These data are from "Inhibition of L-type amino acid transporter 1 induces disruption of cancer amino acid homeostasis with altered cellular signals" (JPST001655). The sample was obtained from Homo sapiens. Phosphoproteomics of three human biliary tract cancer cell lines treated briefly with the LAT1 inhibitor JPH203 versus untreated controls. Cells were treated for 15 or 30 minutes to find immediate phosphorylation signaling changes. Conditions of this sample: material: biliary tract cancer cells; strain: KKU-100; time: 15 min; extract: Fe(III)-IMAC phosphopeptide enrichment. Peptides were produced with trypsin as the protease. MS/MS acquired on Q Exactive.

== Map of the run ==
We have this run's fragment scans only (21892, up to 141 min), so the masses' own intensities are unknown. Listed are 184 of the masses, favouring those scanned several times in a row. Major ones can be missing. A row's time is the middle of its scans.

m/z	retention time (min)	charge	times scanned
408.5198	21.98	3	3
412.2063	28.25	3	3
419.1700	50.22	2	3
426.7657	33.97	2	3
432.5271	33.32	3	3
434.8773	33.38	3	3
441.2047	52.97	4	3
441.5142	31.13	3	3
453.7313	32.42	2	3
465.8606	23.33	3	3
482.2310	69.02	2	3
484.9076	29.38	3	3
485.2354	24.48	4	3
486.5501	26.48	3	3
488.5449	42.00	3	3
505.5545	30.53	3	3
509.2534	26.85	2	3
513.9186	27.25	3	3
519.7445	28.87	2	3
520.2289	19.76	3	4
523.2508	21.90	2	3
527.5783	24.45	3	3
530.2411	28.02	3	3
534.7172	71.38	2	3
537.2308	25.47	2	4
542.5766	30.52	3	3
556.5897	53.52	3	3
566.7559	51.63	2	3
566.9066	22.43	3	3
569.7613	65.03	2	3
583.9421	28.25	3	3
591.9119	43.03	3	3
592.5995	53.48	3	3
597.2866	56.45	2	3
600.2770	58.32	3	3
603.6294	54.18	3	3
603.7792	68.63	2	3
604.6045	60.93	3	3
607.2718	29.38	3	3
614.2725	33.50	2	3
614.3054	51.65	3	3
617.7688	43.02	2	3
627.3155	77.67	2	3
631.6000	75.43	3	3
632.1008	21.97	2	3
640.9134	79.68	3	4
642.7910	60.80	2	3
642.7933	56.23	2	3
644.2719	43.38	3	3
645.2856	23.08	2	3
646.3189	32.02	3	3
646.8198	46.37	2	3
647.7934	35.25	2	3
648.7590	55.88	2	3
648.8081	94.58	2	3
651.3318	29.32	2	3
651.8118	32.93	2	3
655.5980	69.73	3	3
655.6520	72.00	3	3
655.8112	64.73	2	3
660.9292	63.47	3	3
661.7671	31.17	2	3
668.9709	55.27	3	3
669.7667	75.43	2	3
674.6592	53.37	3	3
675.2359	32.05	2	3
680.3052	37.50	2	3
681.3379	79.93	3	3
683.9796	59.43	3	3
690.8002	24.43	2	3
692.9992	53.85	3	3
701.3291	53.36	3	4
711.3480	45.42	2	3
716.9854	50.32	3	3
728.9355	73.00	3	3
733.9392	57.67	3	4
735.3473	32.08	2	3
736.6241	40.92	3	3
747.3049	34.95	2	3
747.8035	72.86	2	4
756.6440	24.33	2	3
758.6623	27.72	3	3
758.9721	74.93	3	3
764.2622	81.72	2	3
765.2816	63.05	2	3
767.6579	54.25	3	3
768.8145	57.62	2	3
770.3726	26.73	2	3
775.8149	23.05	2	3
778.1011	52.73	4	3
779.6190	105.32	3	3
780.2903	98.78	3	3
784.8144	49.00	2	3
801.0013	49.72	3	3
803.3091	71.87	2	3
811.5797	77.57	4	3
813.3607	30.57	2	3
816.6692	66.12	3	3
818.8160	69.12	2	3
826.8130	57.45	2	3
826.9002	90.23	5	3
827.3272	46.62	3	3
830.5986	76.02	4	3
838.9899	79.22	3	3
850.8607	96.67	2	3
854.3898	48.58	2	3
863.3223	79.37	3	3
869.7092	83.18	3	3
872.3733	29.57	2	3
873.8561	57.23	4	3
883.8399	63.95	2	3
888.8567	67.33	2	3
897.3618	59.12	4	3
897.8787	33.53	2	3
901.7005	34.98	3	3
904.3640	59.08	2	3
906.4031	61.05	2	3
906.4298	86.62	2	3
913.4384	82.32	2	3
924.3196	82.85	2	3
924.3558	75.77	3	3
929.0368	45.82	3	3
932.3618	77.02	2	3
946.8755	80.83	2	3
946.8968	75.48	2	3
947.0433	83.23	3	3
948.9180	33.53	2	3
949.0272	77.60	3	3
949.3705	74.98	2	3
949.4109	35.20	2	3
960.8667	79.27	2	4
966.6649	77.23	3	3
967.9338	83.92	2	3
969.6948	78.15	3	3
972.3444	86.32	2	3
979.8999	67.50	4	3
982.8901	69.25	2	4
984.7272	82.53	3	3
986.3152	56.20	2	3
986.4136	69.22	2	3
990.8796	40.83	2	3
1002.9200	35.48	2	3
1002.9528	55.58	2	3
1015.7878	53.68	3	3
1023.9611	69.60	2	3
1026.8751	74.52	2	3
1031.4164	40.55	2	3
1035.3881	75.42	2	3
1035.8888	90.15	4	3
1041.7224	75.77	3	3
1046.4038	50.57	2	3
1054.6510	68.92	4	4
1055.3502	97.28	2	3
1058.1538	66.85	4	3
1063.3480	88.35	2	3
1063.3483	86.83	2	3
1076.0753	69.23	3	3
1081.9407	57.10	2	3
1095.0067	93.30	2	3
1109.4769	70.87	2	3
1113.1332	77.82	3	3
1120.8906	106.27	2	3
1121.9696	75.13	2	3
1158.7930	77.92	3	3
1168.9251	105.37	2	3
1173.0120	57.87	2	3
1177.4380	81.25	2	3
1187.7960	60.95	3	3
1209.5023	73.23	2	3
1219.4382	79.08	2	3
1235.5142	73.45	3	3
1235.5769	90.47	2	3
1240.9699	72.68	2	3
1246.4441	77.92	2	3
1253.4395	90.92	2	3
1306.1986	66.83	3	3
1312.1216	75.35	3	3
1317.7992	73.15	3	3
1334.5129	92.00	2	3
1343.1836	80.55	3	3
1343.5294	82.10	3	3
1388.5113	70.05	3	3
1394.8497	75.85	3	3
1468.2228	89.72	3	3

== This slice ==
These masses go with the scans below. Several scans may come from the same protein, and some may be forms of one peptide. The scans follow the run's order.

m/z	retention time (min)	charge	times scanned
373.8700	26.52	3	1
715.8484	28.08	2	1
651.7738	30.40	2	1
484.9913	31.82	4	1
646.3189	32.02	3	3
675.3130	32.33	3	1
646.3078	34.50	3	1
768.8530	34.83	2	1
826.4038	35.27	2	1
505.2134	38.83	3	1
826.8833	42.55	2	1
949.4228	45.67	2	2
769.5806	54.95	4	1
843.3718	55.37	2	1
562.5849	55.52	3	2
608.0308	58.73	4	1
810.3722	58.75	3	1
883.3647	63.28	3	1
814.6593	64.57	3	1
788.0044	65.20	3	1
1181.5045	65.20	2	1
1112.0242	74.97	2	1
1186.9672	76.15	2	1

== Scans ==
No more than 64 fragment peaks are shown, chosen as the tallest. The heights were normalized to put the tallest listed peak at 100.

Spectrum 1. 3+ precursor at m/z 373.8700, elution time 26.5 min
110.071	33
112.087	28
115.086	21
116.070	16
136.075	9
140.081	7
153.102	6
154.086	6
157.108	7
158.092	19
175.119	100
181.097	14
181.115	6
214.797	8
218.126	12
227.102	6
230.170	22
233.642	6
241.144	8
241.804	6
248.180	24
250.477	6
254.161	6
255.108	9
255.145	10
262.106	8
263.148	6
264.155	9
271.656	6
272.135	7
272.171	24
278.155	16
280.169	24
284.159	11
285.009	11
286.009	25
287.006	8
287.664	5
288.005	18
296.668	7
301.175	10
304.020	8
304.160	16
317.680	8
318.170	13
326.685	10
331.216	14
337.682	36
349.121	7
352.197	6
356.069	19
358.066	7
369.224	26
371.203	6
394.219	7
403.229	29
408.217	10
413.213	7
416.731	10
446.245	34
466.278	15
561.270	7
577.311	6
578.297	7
Sequence: [TMT6plex]-TDDRVER
ID confidence: 99%
From: Microsomal glutathione S-transferase 1 (MGST1, P10620)
Assigned peaks:
175.119: y1
304.160: y2
403.229: y3
280.169: y4²⁺
337.682: y5²⁺
331.216: b1
446.245: b2
561.270: b3
157.108: y1-H2O
158.092: y1-NH3
271.656: y4-NH3²⁺
371.203: internal-DRV
112.087: imm R-NH3
230.170: cleaved tag

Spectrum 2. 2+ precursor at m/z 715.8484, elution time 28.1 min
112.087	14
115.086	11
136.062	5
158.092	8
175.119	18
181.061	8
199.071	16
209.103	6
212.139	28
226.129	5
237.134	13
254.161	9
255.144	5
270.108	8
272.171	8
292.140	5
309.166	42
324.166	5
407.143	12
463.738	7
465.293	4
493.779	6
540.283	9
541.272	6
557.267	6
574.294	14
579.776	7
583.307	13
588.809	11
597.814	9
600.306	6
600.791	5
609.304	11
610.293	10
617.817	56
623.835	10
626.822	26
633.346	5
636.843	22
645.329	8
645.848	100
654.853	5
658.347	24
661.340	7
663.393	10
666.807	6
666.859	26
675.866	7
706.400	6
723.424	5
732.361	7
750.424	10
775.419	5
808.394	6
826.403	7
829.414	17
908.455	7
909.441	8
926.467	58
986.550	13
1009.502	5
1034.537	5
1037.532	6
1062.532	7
Sequence: [Acetyl]-SSAPRS[Phospho]PTPRPR
ID confidence: 90%
From: Beta-parvin (PARVB, Q9HBI1)
Assigned peaks:
175.119: y1
272.171: y2
723.424: y6
541.272: b5
158.092: y1-NH3
254.161: y2-H2O
255.144: y2-NH3
706.400: y6-NH3
199.071: b2-H2O
270.108: b3-H2O
610.293: b6-H3PO4
808.394: b8-H3PO4
666.859: precursor-H3PO4²⁺
112.087: imm R-NH3

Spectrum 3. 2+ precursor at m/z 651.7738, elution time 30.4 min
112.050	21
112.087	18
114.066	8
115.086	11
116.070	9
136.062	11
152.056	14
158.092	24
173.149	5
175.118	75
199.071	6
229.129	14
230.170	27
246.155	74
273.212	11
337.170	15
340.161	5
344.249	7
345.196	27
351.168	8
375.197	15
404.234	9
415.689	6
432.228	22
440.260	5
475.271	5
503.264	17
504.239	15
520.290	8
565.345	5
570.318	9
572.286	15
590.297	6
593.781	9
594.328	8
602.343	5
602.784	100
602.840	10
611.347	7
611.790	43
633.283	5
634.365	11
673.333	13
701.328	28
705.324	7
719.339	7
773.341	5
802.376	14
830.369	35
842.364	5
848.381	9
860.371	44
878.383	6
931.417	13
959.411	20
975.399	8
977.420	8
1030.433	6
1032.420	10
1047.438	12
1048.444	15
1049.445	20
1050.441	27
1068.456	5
Sequence: [TMT6plex]-DSAS[Phospho]EEEAR
ID confidence: 99%
From: Cell growth-regulating nucleolar protein (LYAR, Q9NX58)
Assigned peaks:
175.118: y1
246.155: y2
375.197: y3
504.239: y4
633.283: y5
345.196: b1
432.228: b2
503.264: b3
158.092: y1-NH3
229.129: y2-NH3
773.341: y7-H3PO4
860.371: y8-H3PO4
572.286: b4-H3PO4
701.328: b5-H3PO4
830.369: b6-H3PO4
959.411: b7-H3PO4
404.234: a2
475.271: a3
602.784: precursor-H3PO4²⁺
112.087: imm R-NH3
230.170: cleaved tag

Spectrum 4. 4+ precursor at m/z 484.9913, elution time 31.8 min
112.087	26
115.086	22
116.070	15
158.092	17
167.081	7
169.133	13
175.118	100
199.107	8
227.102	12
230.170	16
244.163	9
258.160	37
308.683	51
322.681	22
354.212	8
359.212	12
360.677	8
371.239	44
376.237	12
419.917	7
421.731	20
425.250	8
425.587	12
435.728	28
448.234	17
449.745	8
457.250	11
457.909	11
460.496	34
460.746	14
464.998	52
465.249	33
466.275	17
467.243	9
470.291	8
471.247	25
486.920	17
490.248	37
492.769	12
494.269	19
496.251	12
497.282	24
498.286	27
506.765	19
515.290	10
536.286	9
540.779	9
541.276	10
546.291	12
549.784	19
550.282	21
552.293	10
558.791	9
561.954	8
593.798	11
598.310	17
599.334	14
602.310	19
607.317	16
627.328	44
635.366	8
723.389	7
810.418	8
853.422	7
Sequence: [TMT6plex]-EREPEAASSRGS[Phospho]PVR
ID confidence: 70%
Could also be: [TMT6plex]-EREPEAAS[Phospho]SRGSPVR - 15%; [TMT6plex]-EREPEAASS[Phospho]RGSPVR - 10%
The doubt is over which residue is modified.
From: Ubiquitin carboxyl-terminal hydrolase 39 (USP39, Q53GS9)
Assigned peaks for the first candidate:
175.118: y1
371.239: y3
359.212: b1
258.160: b2²⁺
322.681: b3²⁺
435.728: b5²⁺
471.247: b6²⁺
506.765: b7²⁺
550.282: b8²⁺
593.798: b9²⁺
448.234: b10³⁺
467.243: b11³⁺
158.092: y1-NH3
354.212: y3-NH3
497.282: y5-H3PO4
449.745: y9-H3PO4²⁺
549.784: y11-H3PO4²⁺
598.310: y12-H3PO4²⁺
498.286: b2-NH3
627.328: b3-NH3
853.422: b5-NH3
541.276: b8-H2O²⁺
460.496: precursor-H3PO4⁴⁺
199.107: internal-EP-CO
227.102: internal-EP
112.087: imm R-NH3
230.170: cleaved tag
460.746: precursor-H3PO4⁴⁺+i

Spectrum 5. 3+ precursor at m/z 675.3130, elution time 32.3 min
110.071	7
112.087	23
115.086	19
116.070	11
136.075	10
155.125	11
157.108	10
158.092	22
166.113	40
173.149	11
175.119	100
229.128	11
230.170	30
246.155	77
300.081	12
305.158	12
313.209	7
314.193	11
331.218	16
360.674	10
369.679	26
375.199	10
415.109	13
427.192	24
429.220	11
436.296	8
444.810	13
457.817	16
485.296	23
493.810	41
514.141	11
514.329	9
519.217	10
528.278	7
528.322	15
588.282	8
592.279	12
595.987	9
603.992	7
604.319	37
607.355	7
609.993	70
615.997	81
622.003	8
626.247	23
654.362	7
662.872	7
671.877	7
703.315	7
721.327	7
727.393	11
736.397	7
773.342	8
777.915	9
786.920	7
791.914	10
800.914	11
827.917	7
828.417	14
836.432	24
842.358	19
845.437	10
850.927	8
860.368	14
Against scan 3, this peptide measures about 721.38 Da heavier. The peaks in common include that scan's y1, y2 and y3.
Sequence: [TMT6plex]-QRK[TMT6plex]DS[Phospho]AS[Phospho]EEEAR
ID confidence: 99%
From: Cell growth-regulating nucleolar protein (LYAR, Q9NX58)
Assigned peaks:
175.119: y1
246.155: y2
375.199: y3
514.329: b2
436.296: b3²⁺
493.810: b4²⁺
157.108: y1-H2O
158.092: y1-NH3
229.128: y2-NH3
773.342: y7-H3PO4
485.296: b4-NH3²⁺
528.322: b5-H3PO4²⁺
604.319: b6-NH3²⁺
112.087: imm R-NH3
230.170: cleaved tag

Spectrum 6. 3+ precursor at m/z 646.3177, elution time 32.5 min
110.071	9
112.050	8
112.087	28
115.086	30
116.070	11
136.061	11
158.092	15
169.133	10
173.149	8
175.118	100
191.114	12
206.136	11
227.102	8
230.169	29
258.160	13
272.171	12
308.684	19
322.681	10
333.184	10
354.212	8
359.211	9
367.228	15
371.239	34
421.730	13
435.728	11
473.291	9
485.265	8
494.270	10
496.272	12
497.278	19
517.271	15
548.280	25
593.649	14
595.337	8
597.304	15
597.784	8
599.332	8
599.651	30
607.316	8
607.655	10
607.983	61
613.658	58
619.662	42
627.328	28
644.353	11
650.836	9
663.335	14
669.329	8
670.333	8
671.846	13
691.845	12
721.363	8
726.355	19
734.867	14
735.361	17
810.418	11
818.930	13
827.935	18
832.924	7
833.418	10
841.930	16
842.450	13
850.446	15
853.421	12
Sequence: [TMT6plex]-EREPEAASSRGS[Phospho]PVR
ID confidence: 95%
From: Ubiquitin carboxyl-terminal hydrolase 39 (USP39, Q53GS9)
Assigned peaks:
175.118: y1
371.239: y3
359.211: b1
258.160: b2²⁺
644.353: b3
322.681: b3²⁺
435.728: b5²⁺
671.846: b10²⁺
158.092: y1-NH3
354.212: y3-NH3
497.278: y5-H3PO4
485.265: y10-H3PO4²⁺
627.328: b3-NH3
853.421: b5-NH3
663.335: b10-NH3²⁺
691.845: b11-NH3²⁺
734.867: b12-H3PO4²⁺
832.924: b14-H3PO4²⁺
613.658: precursor-H3PO4³⁺
112.087: imm R-NH3
230.169: cleaved tag
833.418: b14-H3PO4²⁺+i

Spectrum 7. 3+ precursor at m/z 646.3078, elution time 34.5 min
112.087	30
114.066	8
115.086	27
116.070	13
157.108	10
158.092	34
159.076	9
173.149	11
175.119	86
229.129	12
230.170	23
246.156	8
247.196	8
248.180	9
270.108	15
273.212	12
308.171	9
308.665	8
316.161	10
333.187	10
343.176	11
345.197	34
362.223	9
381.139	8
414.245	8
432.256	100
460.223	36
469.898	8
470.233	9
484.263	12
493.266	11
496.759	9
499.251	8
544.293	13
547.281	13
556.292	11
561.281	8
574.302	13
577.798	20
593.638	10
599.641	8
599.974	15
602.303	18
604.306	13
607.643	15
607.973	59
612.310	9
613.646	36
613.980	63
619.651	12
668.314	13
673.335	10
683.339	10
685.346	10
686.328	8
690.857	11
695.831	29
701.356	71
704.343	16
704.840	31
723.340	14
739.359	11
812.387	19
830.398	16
Sequence: [TMT6plex]-DDRS[Phospho]PAREPGDVSAR
ID confidence: 99%
From: IQCJ-SCHIP1 readthrough transcript protein (IQCJ-SCHIP1, B3KU38) (or a close relative)
Assigned peaks:
175.119: y1
246.156: y2
333.187: y3
432.256: y4
547.281: y5
604.306: y6
701.356: y7
830.398: y8
577.798: y11²⁺
345.197: b1
460.223: b2
308.665: b3²⁺
157.108: y1-H2O
158.092: y1-NH3
229.129: y2-NH3
316.161: y3-NH3
414.245: y4-H2O
683.339: y7-H2O
812.387: y8-H2O
612.310: y12-H3PO4²⁺
685.346: b4-H3PO4
343.176: b4-H3PO4²⁺
704.343: b11-H3PO4²⁺
613.646: precursor-H3PO4³⁺
159.076: internal-SA
270.108: internal-PGD
112.087: imm R-NH3
230.170: cleaved tag
613.980: precursor-H3PO4³⁺+i

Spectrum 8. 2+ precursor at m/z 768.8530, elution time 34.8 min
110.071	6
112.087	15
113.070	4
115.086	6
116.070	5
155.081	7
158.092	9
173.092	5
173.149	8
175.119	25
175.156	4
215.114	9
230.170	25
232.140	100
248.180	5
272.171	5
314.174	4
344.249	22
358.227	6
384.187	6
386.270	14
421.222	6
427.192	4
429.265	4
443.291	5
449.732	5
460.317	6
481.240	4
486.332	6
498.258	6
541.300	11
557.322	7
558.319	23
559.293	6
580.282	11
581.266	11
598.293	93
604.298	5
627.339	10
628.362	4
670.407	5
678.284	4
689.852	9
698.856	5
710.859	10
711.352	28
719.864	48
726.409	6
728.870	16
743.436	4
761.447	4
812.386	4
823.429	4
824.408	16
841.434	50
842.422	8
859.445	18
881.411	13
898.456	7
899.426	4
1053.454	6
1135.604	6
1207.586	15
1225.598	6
Sequence: [TMT6plex]-RGDS[Phospho]VDGPPDGR
ID confidence: 99%
From: Voltage-dependent calcium channel beta subunit-associated regulatory protein (CBARP, Q8N350)
Assigned peaks:
175.119: y1
232.140: y2
598.293: y6
812.386: y8
386.270: b1
443.291: b2
558.319: b3
158.092: y1-NH3
215.114: y2-NH3
427.192: y4-NH3
580.282: y6-H2O
581.266: y6-NH3
881.411: y9-H3PO4
1053.454: y11-H3PO4
627.339: b4-H3PO4
726.409: b5-H3PO4
841.434: b6-H3PO4
421.222: b6-H3PO4²⁺
898.456: b7-H3PO4
449.732: b7-H3PO4²⁺
498.258: b8-H3PO4²⁺
1207.586: b10-H3PO4
604.298: b10-H3PO4²⁺
719.864: precursor-H3PO4²⁺
155.081: internal-GP
112.087: imm R-NH3
230.170: cleaved tag

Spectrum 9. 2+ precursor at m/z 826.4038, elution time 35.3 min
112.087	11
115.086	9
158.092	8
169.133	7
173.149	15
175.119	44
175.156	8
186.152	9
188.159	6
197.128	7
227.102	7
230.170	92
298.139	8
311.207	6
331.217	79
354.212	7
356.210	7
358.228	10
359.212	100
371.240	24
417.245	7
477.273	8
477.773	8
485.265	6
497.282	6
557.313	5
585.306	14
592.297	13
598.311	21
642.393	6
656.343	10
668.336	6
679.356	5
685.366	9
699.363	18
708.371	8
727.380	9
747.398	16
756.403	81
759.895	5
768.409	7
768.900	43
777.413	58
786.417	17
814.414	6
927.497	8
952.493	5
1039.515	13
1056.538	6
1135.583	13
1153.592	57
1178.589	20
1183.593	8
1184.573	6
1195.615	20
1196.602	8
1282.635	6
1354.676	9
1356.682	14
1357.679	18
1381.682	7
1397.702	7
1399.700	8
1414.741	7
Against scan 6, the neutral mass is about 285.14 Da lighter. Shared peaks include that scan's b1, y1 and y3.
Sequence: [TMT6plex]-EPEAASSRGS[Phospho]PVR
ID confidence: 95%
From: Ubiquitin carboxyl-terminal hydrolase 39 (USP39, Q53GS9)
Assigned peaks:
175.119: y1
371.240: y3
359.212: b1
585.306: b3
656.343: b4
727.380: b5
814.414: b6
158.092: y1-NH3
354.212: y3-NH3
497.282: y5-H3PO4
485.265: y10-H3PO4²⁺
1195.615: y12-H3PO4
598.311: y12-H3PO4²⁺
1183.593: b10-H3PO4
592.297: b10-H3PO4²⁺
331.217: a1
557.313: a3
786.417: a6
777.413: precursor-H3PO4²⁺
169.133: internal-PV-CO
197.128: internal-PV
227.102: internal-PE
298.139: internal-PEA
112.087: imm R-NH3
230.170: cleaved tag

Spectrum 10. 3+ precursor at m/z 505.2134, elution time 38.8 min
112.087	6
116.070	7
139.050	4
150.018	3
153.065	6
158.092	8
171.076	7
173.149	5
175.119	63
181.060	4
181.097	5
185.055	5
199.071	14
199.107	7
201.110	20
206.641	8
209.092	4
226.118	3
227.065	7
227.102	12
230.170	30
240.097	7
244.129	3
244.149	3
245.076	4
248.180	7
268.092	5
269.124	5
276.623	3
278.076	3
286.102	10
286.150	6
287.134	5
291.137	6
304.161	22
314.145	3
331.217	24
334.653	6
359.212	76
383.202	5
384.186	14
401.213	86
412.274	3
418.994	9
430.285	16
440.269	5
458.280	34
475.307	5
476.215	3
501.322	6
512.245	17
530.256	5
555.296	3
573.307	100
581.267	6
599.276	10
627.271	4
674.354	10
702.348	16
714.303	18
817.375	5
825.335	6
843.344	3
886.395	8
Sequence: [TMT6plex]-EVDEDS[Phospho]EPER
ID confidence: 99%
From: Ubiquitin carboxyl-terminal hydrolase 39 (USP39, Q53GS9)
Assigned peaks:
175.119: y1
304.161: y2
401.213: y3
201.110: y3²⁺
530.256: y4
359.212: b1
458.280: b2
573.307: b3
702.348: b4
817.375: b5
158.092: y1-NH3
286.150: y2-H2O
287.134: y2-NH3
383.202: y3-H2O
384.186: y3-NH3
512.245: y4-H2O
599.276: y5-H3PO4
714.303: y6-H3PO4
843.344: y7-H3PO4
440.269: b2-H2O
555.296: b3-H2O
886.395: b6-H3PO4
331.217: a1
430.285: a2
674.354: a4
199.107: internal-EP-CO
209.092: internal-EP-H2O
227.065: internal-DE-H2O
227.102: internal-EP
245.076: internal-DE
112.087: imm R-NH3
230.170: cleaved tag

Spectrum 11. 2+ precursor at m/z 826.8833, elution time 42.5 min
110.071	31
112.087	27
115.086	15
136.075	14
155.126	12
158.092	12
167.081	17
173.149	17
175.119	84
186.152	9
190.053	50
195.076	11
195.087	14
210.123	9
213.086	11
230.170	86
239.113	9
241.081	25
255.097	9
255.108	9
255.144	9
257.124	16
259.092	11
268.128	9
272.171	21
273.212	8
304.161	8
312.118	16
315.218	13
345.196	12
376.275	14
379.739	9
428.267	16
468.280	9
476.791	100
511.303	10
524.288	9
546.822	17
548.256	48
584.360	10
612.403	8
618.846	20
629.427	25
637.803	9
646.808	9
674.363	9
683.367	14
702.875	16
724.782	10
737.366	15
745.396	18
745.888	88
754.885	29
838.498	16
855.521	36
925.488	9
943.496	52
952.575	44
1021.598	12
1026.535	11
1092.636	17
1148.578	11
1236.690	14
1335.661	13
Sequence: [Acetyl]-M[Oxidation]EGSAS[Phospho]PPEK[TMT6plex]PR
ID confidence: 99%
From: Proton-coupled folate transporter (SLC46A1, Q96NT5)
Assigned peaks:
175.119: y1
272.171: y2
629.427: y3
855.521: y5
952.575: y6
476.791: y6²⁺
190.053: b1
158.092: y1-NH3
255.144: y2-NH3
612.403: y3-NH3
838.498: y5-NH3
468.280: y6-NH3²⁺
1021.598: y7-H3PO4
511.303: y7-H3PO4²⁺
1092.636: y8-H3PO4
546.822: y8-H3PO4²⁺
1236.690: y10-H3PO4
618.846: y10-H3PO4²⁺
683.367: y11-H3PO4²⁺
255.097: b2-CH4SO
312.118: b3-CH4SO
584.360: internal-PEK[TMT6plex]
112.087: imm R-NH3
230.170: cleaved tag

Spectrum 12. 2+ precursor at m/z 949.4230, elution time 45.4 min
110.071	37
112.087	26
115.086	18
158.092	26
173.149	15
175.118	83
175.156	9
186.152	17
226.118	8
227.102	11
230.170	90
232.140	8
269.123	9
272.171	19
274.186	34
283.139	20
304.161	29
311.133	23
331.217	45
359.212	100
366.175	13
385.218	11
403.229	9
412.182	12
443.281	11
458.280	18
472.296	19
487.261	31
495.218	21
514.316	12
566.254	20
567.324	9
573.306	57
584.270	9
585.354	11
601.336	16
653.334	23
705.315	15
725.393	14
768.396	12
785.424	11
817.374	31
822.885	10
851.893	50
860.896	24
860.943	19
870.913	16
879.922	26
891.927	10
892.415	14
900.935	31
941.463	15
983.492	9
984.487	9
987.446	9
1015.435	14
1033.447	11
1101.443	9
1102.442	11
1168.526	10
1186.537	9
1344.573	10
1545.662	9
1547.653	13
Relative to scan 10, the neutral mass is about 384.21 Da heavier. The peaks in common include scan 10's b1, b2, b3, b5 and y1. Shifted by that mass: that scan's y3 to 785.424 (y6 here).
Sequence: [TMT6plex]-EVDEDS[Phospho]EPEREVR
ID confidence: 99%
From: Ubiquitin carboxyl-terminal hydrolase 39 (USP39, Q53GS9)
Assigned peaks:
175.118: y1
274.186: y2
403.229: y3
785.424: y6
359.212: b1
458.280: b2
573.306: b3
817.374: b5
158.092: y1-NH3
385.218: y3-H2O
768.396: y6-NH3
983.492: y8-H3PO4
1015.435: b7-H3PO4
331.217: a1
112.087: imm R-NH3
230.170: cleaved tag
984.487: y8-H3PO4+i

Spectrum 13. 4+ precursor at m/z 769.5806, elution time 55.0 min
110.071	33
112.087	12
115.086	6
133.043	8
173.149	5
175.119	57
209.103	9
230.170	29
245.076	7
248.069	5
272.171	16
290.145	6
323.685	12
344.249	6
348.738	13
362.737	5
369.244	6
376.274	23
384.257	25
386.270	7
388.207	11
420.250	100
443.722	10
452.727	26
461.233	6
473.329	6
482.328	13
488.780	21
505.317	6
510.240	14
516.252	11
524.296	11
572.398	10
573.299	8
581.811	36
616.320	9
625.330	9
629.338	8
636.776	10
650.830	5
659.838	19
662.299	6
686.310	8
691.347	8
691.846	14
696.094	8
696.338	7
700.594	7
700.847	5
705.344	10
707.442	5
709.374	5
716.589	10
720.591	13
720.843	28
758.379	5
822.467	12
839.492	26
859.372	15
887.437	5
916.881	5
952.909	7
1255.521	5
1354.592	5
Sequence: [TMT6plex]-RLPQDHADSC[Carbamidomethyl]VVS[Phospho]S[Phospho]DDEELSRDR
ID confidence: 50%
Could also be: [TMT6plex]-RLPQDHADS[Phospho]C[Carbamidomethyl]VVSS[Phospho]DDEELSRDR - 25%; [TMT6plex]-RLPQDHADS[Phospho]C[Carbamidomethyl]VVS[Phospho]SDDEELSRDR - 25%
The doubt is over which residue is modified.
From: E3 ubiquitin-protein ligase RNF4 (RNF4, P78317)
Assigned peaks for the first candidate:
175.119: y1
290.145: y2
323.685: y5²⁺
388.207: y6²⁺
452.727: y7²⁺
510.240: y8²⁺
700.594: y17³⁺
386.270: b1
362.737: b4²⁺
839.492: b5
420.250: b5²⁺
488.780: b6²⁺
524.296: b7²⁺
581.811: b8²⁺
625.330: b9²⁺
705.344: b10²⁺
516.252: y4-NH3
629.338: y5-NH3
758.379: y6-NH3
443.722: y7-H2O²⁺
482.328: b2-NH3
707.442: b4-NH3
822.467: b5-NH3
573.299: b8-NH3²⁺
616.320: b9-H2O²⁺
696.338: b10-H2O²⁺
209.103: internal-HA
245.076: internal-DE
248.069: internal-SC[Carbamidomethyl]
110.071: imm H
112.087: imm R-NH3
133.043: imm C(cam)
230.170: cleaved tag

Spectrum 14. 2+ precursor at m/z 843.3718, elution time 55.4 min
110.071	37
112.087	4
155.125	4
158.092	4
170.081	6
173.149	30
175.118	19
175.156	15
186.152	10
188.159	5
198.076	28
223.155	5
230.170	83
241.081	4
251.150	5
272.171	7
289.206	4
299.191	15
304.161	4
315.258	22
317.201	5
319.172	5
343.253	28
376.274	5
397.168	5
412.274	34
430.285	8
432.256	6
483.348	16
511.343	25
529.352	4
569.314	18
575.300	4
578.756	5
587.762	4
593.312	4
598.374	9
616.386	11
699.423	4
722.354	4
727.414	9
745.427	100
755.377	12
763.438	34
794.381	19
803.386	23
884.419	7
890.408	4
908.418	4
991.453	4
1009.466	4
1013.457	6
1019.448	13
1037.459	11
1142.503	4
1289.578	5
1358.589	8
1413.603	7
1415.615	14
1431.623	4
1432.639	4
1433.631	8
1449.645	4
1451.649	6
Sequence: [TMT6plex]-S[Phospho]FEEEGEHLGSR
ID confidence: 99%
From: Oxysterol-binding protein-related protein 1 (OSBPL1A, Q9BXW6)
Assigned peaks:
175.118: y1
319.172: y3
432.256: y4
569.314: y5
755.377: y7
884.419: y8
1013.457: y9
1142.503: y10
1289.578: y11
397.168: b1
158.092: y1-NH3
575.300: b3-H3PO4
890.408: b6-H3PO4
1019.448: b7-H3PO4
578.756: b8-H3PO4²⁺
794.381: precursor-H3PO4²⁺
110.071: imm H
112.087: imm R-NH3
230.170: cleaved tag

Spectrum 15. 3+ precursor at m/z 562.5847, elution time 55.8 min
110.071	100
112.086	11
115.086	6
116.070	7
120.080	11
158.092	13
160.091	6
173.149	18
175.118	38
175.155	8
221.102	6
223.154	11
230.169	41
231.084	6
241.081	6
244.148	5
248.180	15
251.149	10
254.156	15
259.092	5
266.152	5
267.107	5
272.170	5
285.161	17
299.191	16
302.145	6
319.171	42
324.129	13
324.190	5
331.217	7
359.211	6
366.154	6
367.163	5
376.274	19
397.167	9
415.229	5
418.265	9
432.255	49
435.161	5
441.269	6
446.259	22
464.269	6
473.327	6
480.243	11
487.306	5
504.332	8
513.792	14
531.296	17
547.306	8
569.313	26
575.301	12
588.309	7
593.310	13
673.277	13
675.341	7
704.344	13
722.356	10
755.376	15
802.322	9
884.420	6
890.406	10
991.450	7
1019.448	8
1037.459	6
Same neutral mass as scan 14, in a different charge state and at about the same time. Recurring here: that scan's b1, y1, y3, y4, y5, y7 and y8.
Sequence: [TMT6plex]-S[Phospho]FEEEGEHLGSR
ID confidence: 99%
From: Oxysterol-binding protein-related protein 1 (OSBPL1A, Q9BXW6)
Assigned peaks:
175.118: y1
319.171: y3
160.091: y3²⁺
432.255: y4
569.313: y5
285.161: y5²⁺
755.376: y7
884.420: y8
397.167: b1
673.277: b3
802.322: b4
158.092: y1-NH3
302.145: y3-NH3
415.229: y4-NH3
446.259: b2-H3PO4
575.301: b3-H3PO4
704.344: b4-H3PO4
890.406: b6-H3PO4
1019.448: b7-H3PO4
223.154: internal-HL-CO
241.081: internal-EE-H2O
251.149: internal-HL
259.092: internal-EE
267.107: internal-EH
324.129: internal-GEH
110.071: imm H
112.086: imm R-NH3
120.080: imm F
230.169: cleaved tag

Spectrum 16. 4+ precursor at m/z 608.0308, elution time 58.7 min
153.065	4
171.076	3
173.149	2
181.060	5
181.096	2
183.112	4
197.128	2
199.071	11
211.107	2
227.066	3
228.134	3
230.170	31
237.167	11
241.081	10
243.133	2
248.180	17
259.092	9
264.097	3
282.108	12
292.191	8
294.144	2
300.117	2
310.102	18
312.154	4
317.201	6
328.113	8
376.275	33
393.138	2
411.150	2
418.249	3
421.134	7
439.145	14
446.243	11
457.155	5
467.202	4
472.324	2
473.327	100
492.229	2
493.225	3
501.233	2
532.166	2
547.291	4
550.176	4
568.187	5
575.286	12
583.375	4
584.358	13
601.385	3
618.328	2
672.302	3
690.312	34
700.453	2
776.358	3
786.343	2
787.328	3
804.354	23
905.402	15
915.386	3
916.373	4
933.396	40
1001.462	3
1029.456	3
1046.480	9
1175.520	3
Sequence: [TMT6plex]-SEEDNEIES[Phospho]EEEVQPK[TMT6plex]
ID confidence: 99%
From: DNA mismatch repair protein Msh6 (MSH6, P52701)
Assigned peaks:
376.275: y1
473.327: y2
237.167: y2²⁺
601.385: y3
700.453: y4
317.201: b1
446.243: b2
575.286: b3
690.312: b4
804.354: b5
933.396: b6
1046.480: b7
1175.520: b8
583.375: y3-H2O
584.358: y3-NH3
672.302: b4-H2O
786.343: b5-H2O
787.328: b5-NH3
915.386: b6-H2O
916.373: b6-NH3
1029.456: b7-NH3
418.249: a2
547.291: a3
776.358: a5
905.402: a6
228.134: internal-VQ
241.081: internal-EE-H2O
243.133: internal-EI
259.092: internal-EE
230.170: cleaved tag

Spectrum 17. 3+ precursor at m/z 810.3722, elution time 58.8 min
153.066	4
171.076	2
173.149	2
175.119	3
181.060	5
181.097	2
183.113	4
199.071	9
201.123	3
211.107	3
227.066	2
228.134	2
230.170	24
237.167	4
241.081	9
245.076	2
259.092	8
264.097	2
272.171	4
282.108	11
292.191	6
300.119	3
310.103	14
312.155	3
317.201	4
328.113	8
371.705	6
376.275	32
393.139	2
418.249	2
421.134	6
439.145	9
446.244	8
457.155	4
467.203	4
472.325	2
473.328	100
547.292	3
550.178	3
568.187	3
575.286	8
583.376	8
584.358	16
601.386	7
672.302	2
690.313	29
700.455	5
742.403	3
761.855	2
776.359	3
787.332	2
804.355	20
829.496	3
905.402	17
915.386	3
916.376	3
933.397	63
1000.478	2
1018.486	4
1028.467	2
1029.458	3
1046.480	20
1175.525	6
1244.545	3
Same neutral mass as scan 16, in a different charge state and at about the same time. Shared peaks include that scan's b6, b7, b8, y1, y2, y2²⁺, y3 and y4.
Sequence: [TMT6plex]-SEEDNEIES[Phospho]EEEVQPK[TMT6plex]
ID confidence: 99%
From: DNA mismatch repair protein Msh6 (MSH6, P52701)
Assigned peaks:
376.275: y1
473.328: y2
237.167: y2²⁺
601.386: y3
700.455: y4
829.496: y5
317.201: b1
446.244: b2
575.286: b3
690.313: b4
804.355: b5
933.397: b6
1046.480: b7
1175.525: b8
583.376: y3-H2O
584.358: y3-NH3
672.302: b4-H2O
787.332: b5-NH3
915.386: b6-H2O
916.376: b6-NH3
1028.467: b7-H2O
1029.458: b7-NH3
1244.545: b9-H3PO4
418.249: a2
547.292: a3
776.359: a5
905.402: a6
1018.486: a7
227.066: internal-ED-H2O
228.134: internal-VQ
241.081: internal-EE-H2O
245.076: internal-ED
259.092: internal-EE
230.170: cleaved tag

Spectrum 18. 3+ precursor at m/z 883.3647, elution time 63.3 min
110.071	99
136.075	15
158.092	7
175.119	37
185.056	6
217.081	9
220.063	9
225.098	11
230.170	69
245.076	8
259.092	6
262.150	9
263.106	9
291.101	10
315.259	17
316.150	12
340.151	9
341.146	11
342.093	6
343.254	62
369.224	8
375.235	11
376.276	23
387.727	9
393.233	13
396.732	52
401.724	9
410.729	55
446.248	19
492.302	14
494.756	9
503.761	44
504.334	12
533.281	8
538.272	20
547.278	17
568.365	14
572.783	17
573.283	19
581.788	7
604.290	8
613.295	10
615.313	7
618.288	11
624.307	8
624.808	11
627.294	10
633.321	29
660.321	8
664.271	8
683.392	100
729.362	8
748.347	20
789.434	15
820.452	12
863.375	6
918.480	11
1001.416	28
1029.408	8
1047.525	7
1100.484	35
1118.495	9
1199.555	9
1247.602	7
Sequence: [TMT6plex]-LPQDHADS[Phospho]C[Carbamidomethyl]VVSS[Phospho]DDEELSR
ID confidence: 50%
Could also be: [TMT6plex]-LPQDHADS[Phospho]C[Carbamidomethyl]VVS[Phospho]SDDEELSR - 40%
The doubt is over which residue is modified.
From: E3 ubiquitin-protein ligase RNF4 (RNF4, P78317)
Assigned peaks for the first candidate:
175.119: y1
262.150: y2
375.235: y3
633.321: y5
748.347: y6
863.375: y7
343.254: b1
568.365: b3
683.392: b4
820.452: b5
410.729: b5²⁺
446.248: b6²⁺
503.761: b7²⁺
158.092: y1-NH3
615.313: y5-H2O
1118.495: y10-H3PO4
401.724: b5-H2O²⁺
494.756: b7-H2O²⁺
538.272: b8-H3PO4²⁺
618.288: b9-H3PO4²⁺
315.259: a1
217.081: internal-DE-CO
245.076: internal-DE
259.092: internal-EE
341.146: internal-PQD
664.271: internal-PQDHAD
110.071: imm H
230.170: cleaved tag

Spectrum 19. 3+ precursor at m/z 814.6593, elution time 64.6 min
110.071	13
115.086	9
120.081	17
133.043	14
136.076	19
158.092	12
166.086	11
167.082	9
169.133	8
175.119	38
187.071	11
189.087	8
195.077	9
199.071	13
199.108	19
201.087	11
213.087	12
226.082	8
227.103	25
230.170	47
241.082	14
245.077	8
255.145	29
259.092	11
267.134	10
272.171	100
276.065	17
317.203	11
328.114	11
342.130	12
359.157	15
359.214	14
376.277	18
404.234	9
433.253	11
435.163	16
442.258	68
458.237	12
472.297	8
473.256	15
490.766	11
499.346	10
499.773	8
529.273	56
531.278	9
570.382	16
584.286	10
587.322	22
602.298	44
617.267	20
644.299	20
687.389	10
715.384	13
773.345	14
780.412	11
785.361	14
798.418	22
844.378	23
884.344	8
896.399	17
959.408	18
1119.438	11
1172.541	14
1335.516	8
Sequence: [TMT6plex]-SSS[Phospho]EIT[Phospho]LSEC[Carbamidomethyl]DAEDAGEPR
ID confidence: 95%
From: Signal-induced proliferation-associated 1-like protein 3 (SIPA1L3, O60292)
Assigned peaks:
175.119: y1
272.171: y2
458.237: y4
529.273: y5
644.299: y6
773.345: y7
844.378: y8
959.408: y9
1119.438: y10
1335.516: y12
317.203: b1
404.234: b2
158.092: y1-NH3
255.145: y2-NH3
473.256: b3-H3PO4
602.298: b4-H3PO4
715.384: b5-H3PO4
896.399: b6-H3PO4
133.043: imm C(cam)
230.170: cleaved tag

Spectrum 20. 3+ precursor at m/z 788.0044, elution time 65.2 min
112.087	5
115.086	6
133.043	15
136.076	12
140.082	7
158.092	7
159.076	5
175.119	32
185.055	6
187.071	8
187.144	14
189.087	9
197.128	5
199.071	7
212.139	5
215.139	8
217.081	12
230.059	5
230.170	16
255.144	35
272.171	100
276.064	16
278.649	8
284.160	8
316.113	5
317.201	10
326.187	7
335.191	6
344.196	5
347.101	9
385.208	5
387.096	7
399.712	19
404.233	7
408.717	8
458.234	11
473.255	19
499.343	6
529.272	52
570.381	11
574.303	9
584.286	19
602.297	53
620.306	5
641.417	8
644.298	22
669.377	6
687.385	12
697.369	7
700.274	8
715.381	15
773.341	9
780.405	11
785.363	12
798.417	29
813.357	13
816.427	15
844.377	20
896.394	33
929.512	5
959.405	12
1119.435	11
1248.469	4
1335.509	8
Against scan 19, this peptide measures about 79.96 Da lighter. Recurring here: scan 19's y4, y5, y6, y7, y8, y9, y10 and y12.
Sequence: [TMT6plex]-SSS[Phospho]EITLSEC[Carbamidomethyl]DAEDAGEPR
ID confidence: 95%
From: Signal-induced proliferation-associated 1-like protein 3 (SIPA1L3, O60292)
Assigned peaks:
175.119: y1
272.171: y2
458.234: y4
529.272: y5
644.298: y6
773.341: y7
844.377: y8
959.405: y9
1119.435: y10
1248.469: y11
1335.509: y12
896.394: y16²⁺
317.201: b1
404.233: b2
700.274: b4
813.357: b5
158.092: y1-NH3
255.144: y2-NH3
473.255: b3-H3PO4
602.297: b4-H3PO4
715.381: b5-H3PO4
816.427: b6-H3PO4
929.512: b7-H3PO4
785.363: a5
159.076: internal-DA-CO
187.071: internal-DA
187.144: internal-IT-CO
189.087: internal-SE-CO
197.128: internal-IT-H2O
199.071: internal-SE-H2O
215.139: internal-IT
217.081: internal-SE
276.064: internal-C[Carbamidomethyl]D
316.113: internal-DAE
347.101: internal-C[Carbamidomethyl]DA
112.087: imm R-NH3
133.043: imm C(cam)
230.170: cleaved tag

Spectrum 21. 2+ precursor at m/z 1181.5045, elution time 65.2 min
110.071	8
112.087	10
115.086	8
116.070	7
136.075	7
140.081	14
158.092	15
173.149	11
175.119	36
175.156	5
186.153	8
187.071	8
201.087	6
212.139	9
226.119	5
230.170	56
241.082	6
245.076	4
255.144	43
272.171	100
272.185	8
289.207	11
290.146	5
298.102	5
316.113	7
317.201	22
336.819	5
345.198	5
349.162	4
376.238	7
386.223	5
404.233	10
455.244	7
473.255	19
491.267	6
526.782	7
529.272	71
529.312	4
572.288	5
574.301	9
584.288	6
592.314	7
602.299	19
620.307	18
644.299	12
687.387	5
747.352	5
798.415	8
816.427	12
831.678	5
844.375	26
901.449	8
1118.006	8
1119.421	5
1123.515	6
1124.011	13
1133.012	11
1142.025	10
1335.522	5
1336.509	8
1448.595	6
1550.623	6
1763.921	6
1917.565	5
The same neutral mass as scan 20, at another charge and at about the same time. A modification may sit on another residue here, which would move the fragments between the two sites. Shared peaks include scan 20's b1, b2, y1, y2, y5, y6, y8 and y12.
Sequence: [TMT6plex]-SSSEIT[Phospho]LSEC[Carbamidomethyl]DAEDAGEPR
ID confidence: 98%
From: Signal-induced proliferation-associated 1-like protein 3 (SIPA1L3, O60292)
Assigned peaks:
175.119: y1
272.171: y2
529.272: y5
644.299: y6
844.375: y8
1335.522: y12
1448.595: y13
317.201: b1
404.233: b2
491.267: b3
620.307: b4
158.092: y1-NH3
255.144: y2-NH3
386.223: b2-H2O
473.255: b3-H2O
602.299: b4-H2O
816.427: b6-H3PO4
289.207: a1
376.238: a2
592.314: a4
187.071: internal-DA
201.087: internal-AE
245.076: internal-ED
298.102: internal-DAE-H2O
316.113: internal-DAE
112.087: imm R-NH3
230.170: cleaved tag

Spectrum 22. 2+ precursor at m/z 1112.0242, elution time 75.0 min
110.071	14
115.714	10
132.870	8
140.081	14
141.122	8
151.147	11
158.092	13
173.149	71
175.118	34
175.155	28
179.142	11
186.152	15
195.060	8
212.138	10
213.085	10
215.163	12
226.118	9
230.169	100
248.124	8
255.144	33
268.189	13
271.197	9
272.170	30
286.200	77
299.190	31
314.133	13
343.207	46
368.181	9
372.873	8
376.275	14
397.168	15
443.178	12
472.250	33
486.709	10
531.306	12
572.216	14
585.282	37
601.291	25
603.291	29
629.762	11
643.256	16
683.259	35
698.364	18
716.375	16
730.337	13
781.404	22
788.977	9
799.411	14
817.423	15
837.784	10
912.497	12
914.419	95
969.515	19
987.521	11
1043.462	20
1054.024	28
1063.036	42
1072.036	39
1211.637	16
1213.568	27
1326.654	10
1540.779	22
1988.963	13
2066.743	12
Sequence: [TMT6plex]-S[Phospho]GGGDLTLGLEPSEEEAPR
ID confidence: 99%
From: Receptor tyrosine-protein kinase erbB-2 (ERBB2, P04626)
Assigned peaks:
175.118: y1
272.170: y2
343.207: y3
472.250: y4
601.291: y5
730.337: y6
914.419: y8
1043.462: y9
1213.568: y11
1326.654: y12
1540.779: y14
397.168: b1
683.259: b5
158.092: y1-NH3
255.144: y2-NH3
585.282: b5-H3PO4
698.364: b6-H3PO4
799.411: b7-H3PO4
912.497: b8-H3PO4
969.515: b9-H3PO4
1211.637: b11-H3PO4
1063.036: precursor-H3PO4²⁺
314.133: internal-EPS
443.178: internal-EPSE
572.216: internal-PSEEE
643.256: internal-PSEEEA
230.169: cleaved tag

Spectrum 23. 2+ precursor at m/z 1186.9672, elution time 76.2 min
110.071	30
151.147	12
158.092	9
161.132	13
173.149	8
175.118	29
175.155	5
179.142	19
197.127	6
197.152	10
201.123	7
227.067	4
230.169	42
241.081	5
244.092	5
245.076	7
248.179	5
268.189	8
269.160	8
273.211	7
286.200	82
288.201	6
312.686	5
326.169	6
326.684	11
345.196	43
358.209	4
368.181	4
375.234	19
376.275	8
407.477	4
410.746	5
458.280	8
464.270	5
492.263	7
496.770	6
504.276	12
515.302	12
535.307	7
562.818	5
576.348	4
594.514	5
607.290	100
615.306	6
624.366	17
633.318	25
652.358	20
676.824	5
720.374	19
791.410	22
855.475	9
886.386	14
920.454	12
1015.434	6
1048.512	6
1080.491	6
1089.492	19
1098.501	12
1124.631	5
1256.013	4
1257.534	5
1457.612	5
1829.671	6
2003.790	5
Sequence: [TMT6plex]-DFDIAEQNES[Phospho]S[Phospho]DEESLR
ID confidence: 99%
From: DnaJ homolog subfamily C member 1 (DNAJC1, Q96KC8)
Assigned peaks:
175.118: y1
288.201: y2
375.234: y3
504.276: y4
633.318: y5
345.196: b1
492.263: b2
607.290: b3
720.374: b4
791.410: b5
920.454: b6
1048.512: b7
158.092: y1-NH3
358.209: y3-NH3
615.306: y5-H2O
464.270: a2
230.169: cleaved tag

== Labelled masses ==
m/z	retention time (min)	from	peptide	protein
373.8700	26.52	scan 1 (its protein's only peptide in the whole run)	[TMT6plex]-TDDRVER	MGST1 (rests on one peptide)
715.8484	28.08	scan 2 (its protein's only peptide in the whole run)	[Acetyl]-SSAPRS[Phospho]PTPRPR	PARVB (rests on one peptide)
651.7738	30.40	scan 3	[TMT6plex]-DSAS[Phospho]EEEAR	LYAR
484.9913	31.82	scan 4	[TMT6plex]-EREPEAASSRGS[Phospho]PVR (site uncertain)	USP39
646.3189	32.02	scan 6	[TMT6plex]-EREPEAASSRGS[Phospho]PVR	USP39
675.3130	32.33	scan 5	[TMT6plex]-QRK[TMT6plex]DS[Phospho]AS[Phospho]EEEAR	LYAR
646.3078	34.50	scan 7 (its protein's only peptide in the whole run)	[TMT6plex]-DDRS[Phospho]PAREPGDVSAR	IQCJ-SCHIP1 (or a close relative) (rests on one peptide)
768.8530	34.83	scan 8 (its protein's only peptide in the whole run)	[TMT6plex]-RGDS[Phospho]VDGPPDGR	CBARP (rests on one peptide)
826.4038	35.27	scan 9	[TMT6plex]-EPEAASSRGS[Phospho]PVR	USP39
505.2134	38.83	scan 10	[TMT6plex]-EVDEDS[Phospho]EPER	USP39
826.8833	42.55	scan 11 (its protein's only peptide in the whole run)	[Acetyl]-M[Oxidation]EGSAS[Phospho]PPEK[TMT6plex]PR	SLC46A1 (rests on one peptide)
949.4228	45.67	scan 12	[TMT6plex]-EVDEDS[Phospho]EPEREVR	USP39
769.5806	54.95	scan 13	[TMT6plex]-RLPQDHADSC[Carbamidomethyl]VVS[Phospho]S[Phospho]DDEELSRDR (site uncertain)	RNF4
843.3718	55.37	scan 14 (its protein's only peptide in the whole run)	[TMT6plex]-S[Phospho]FEEEGEHLGSR	OSBPL1A (rests on one peptide)
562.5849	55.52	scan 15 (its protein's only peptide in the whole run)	[TMT6plex]-S[Phospho]FEEEGEHLGSR	OSBPL1A (rests on one peptide)
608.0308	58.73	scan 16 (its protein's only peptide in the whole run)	[TMT6plex]-SEEDNEIES[Phospho]EEEVQPK[TMT6plex]	MSH6 (rests on one peptide)
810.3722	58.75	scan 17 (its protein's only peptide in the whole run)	[TMT6plex]-SEEDNEIES[Phospho]EEEVQPK[TMT6plex]	MSH6 (rests on one peptide)
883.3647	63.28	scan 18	[TMT6plex]-LPQDHADS[Phospho]C[Carbamidomethyl]VVSS[Phospho]DDEELSR (site uncertain)	RNF4
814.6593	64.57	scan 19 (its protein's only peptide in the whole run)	[TMT6plex]-SSS[Phospho]EIT[Phospho]LSEC[Carbamidomethyl]DAEDAGEPR	SIPA1L3 (rests on one peptide)
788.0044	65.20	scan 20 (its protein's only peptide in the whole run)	[TMT6plex]-SSS[Phospho]EITLSEC[Carbamidomethyl]DAEDAGEPR	SIPA1L3 (rests on one peptide)
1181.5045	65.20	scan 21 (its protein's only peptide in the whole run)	[TMT6plex]-SSSEIT[Phospho]LSEC[Carbamidomethyl]DAEDAGEPR	SIPA1L3 (rests on one peptide)
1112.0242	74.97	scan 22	[TMT6plex]-S[Phospho]GGGDLTLGLEPSEEEAPR	ERBB2
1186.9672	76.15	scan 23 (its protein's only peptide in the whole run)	[TMT6plex]-DFDIAEQNES[Phospho]S[Phospho]DEESLR	DNAJC1 (rests on one peptide)

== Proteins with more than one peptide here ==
- Scans 3 and 5: 2 peptides of Cell growth-regulating nucleolar protein (LYAR, Q9NX58). These scans cover residues 254-265 of its 379 residues.
- Scans 4, 6, 9, 10 and 12: 4 peptides of Ubiquitin carboxyl-terminal hydrolase 39 (USP39, Q53GS9). These scans cover residues 35-49 and 77-89 of its 565 residues.
- Scans 13 and 18: 2 peptides of E3 ubiquitin-protein ligase RNF4 (RNF4, P78317). These scans cover residues 82-104 of its 190 residues.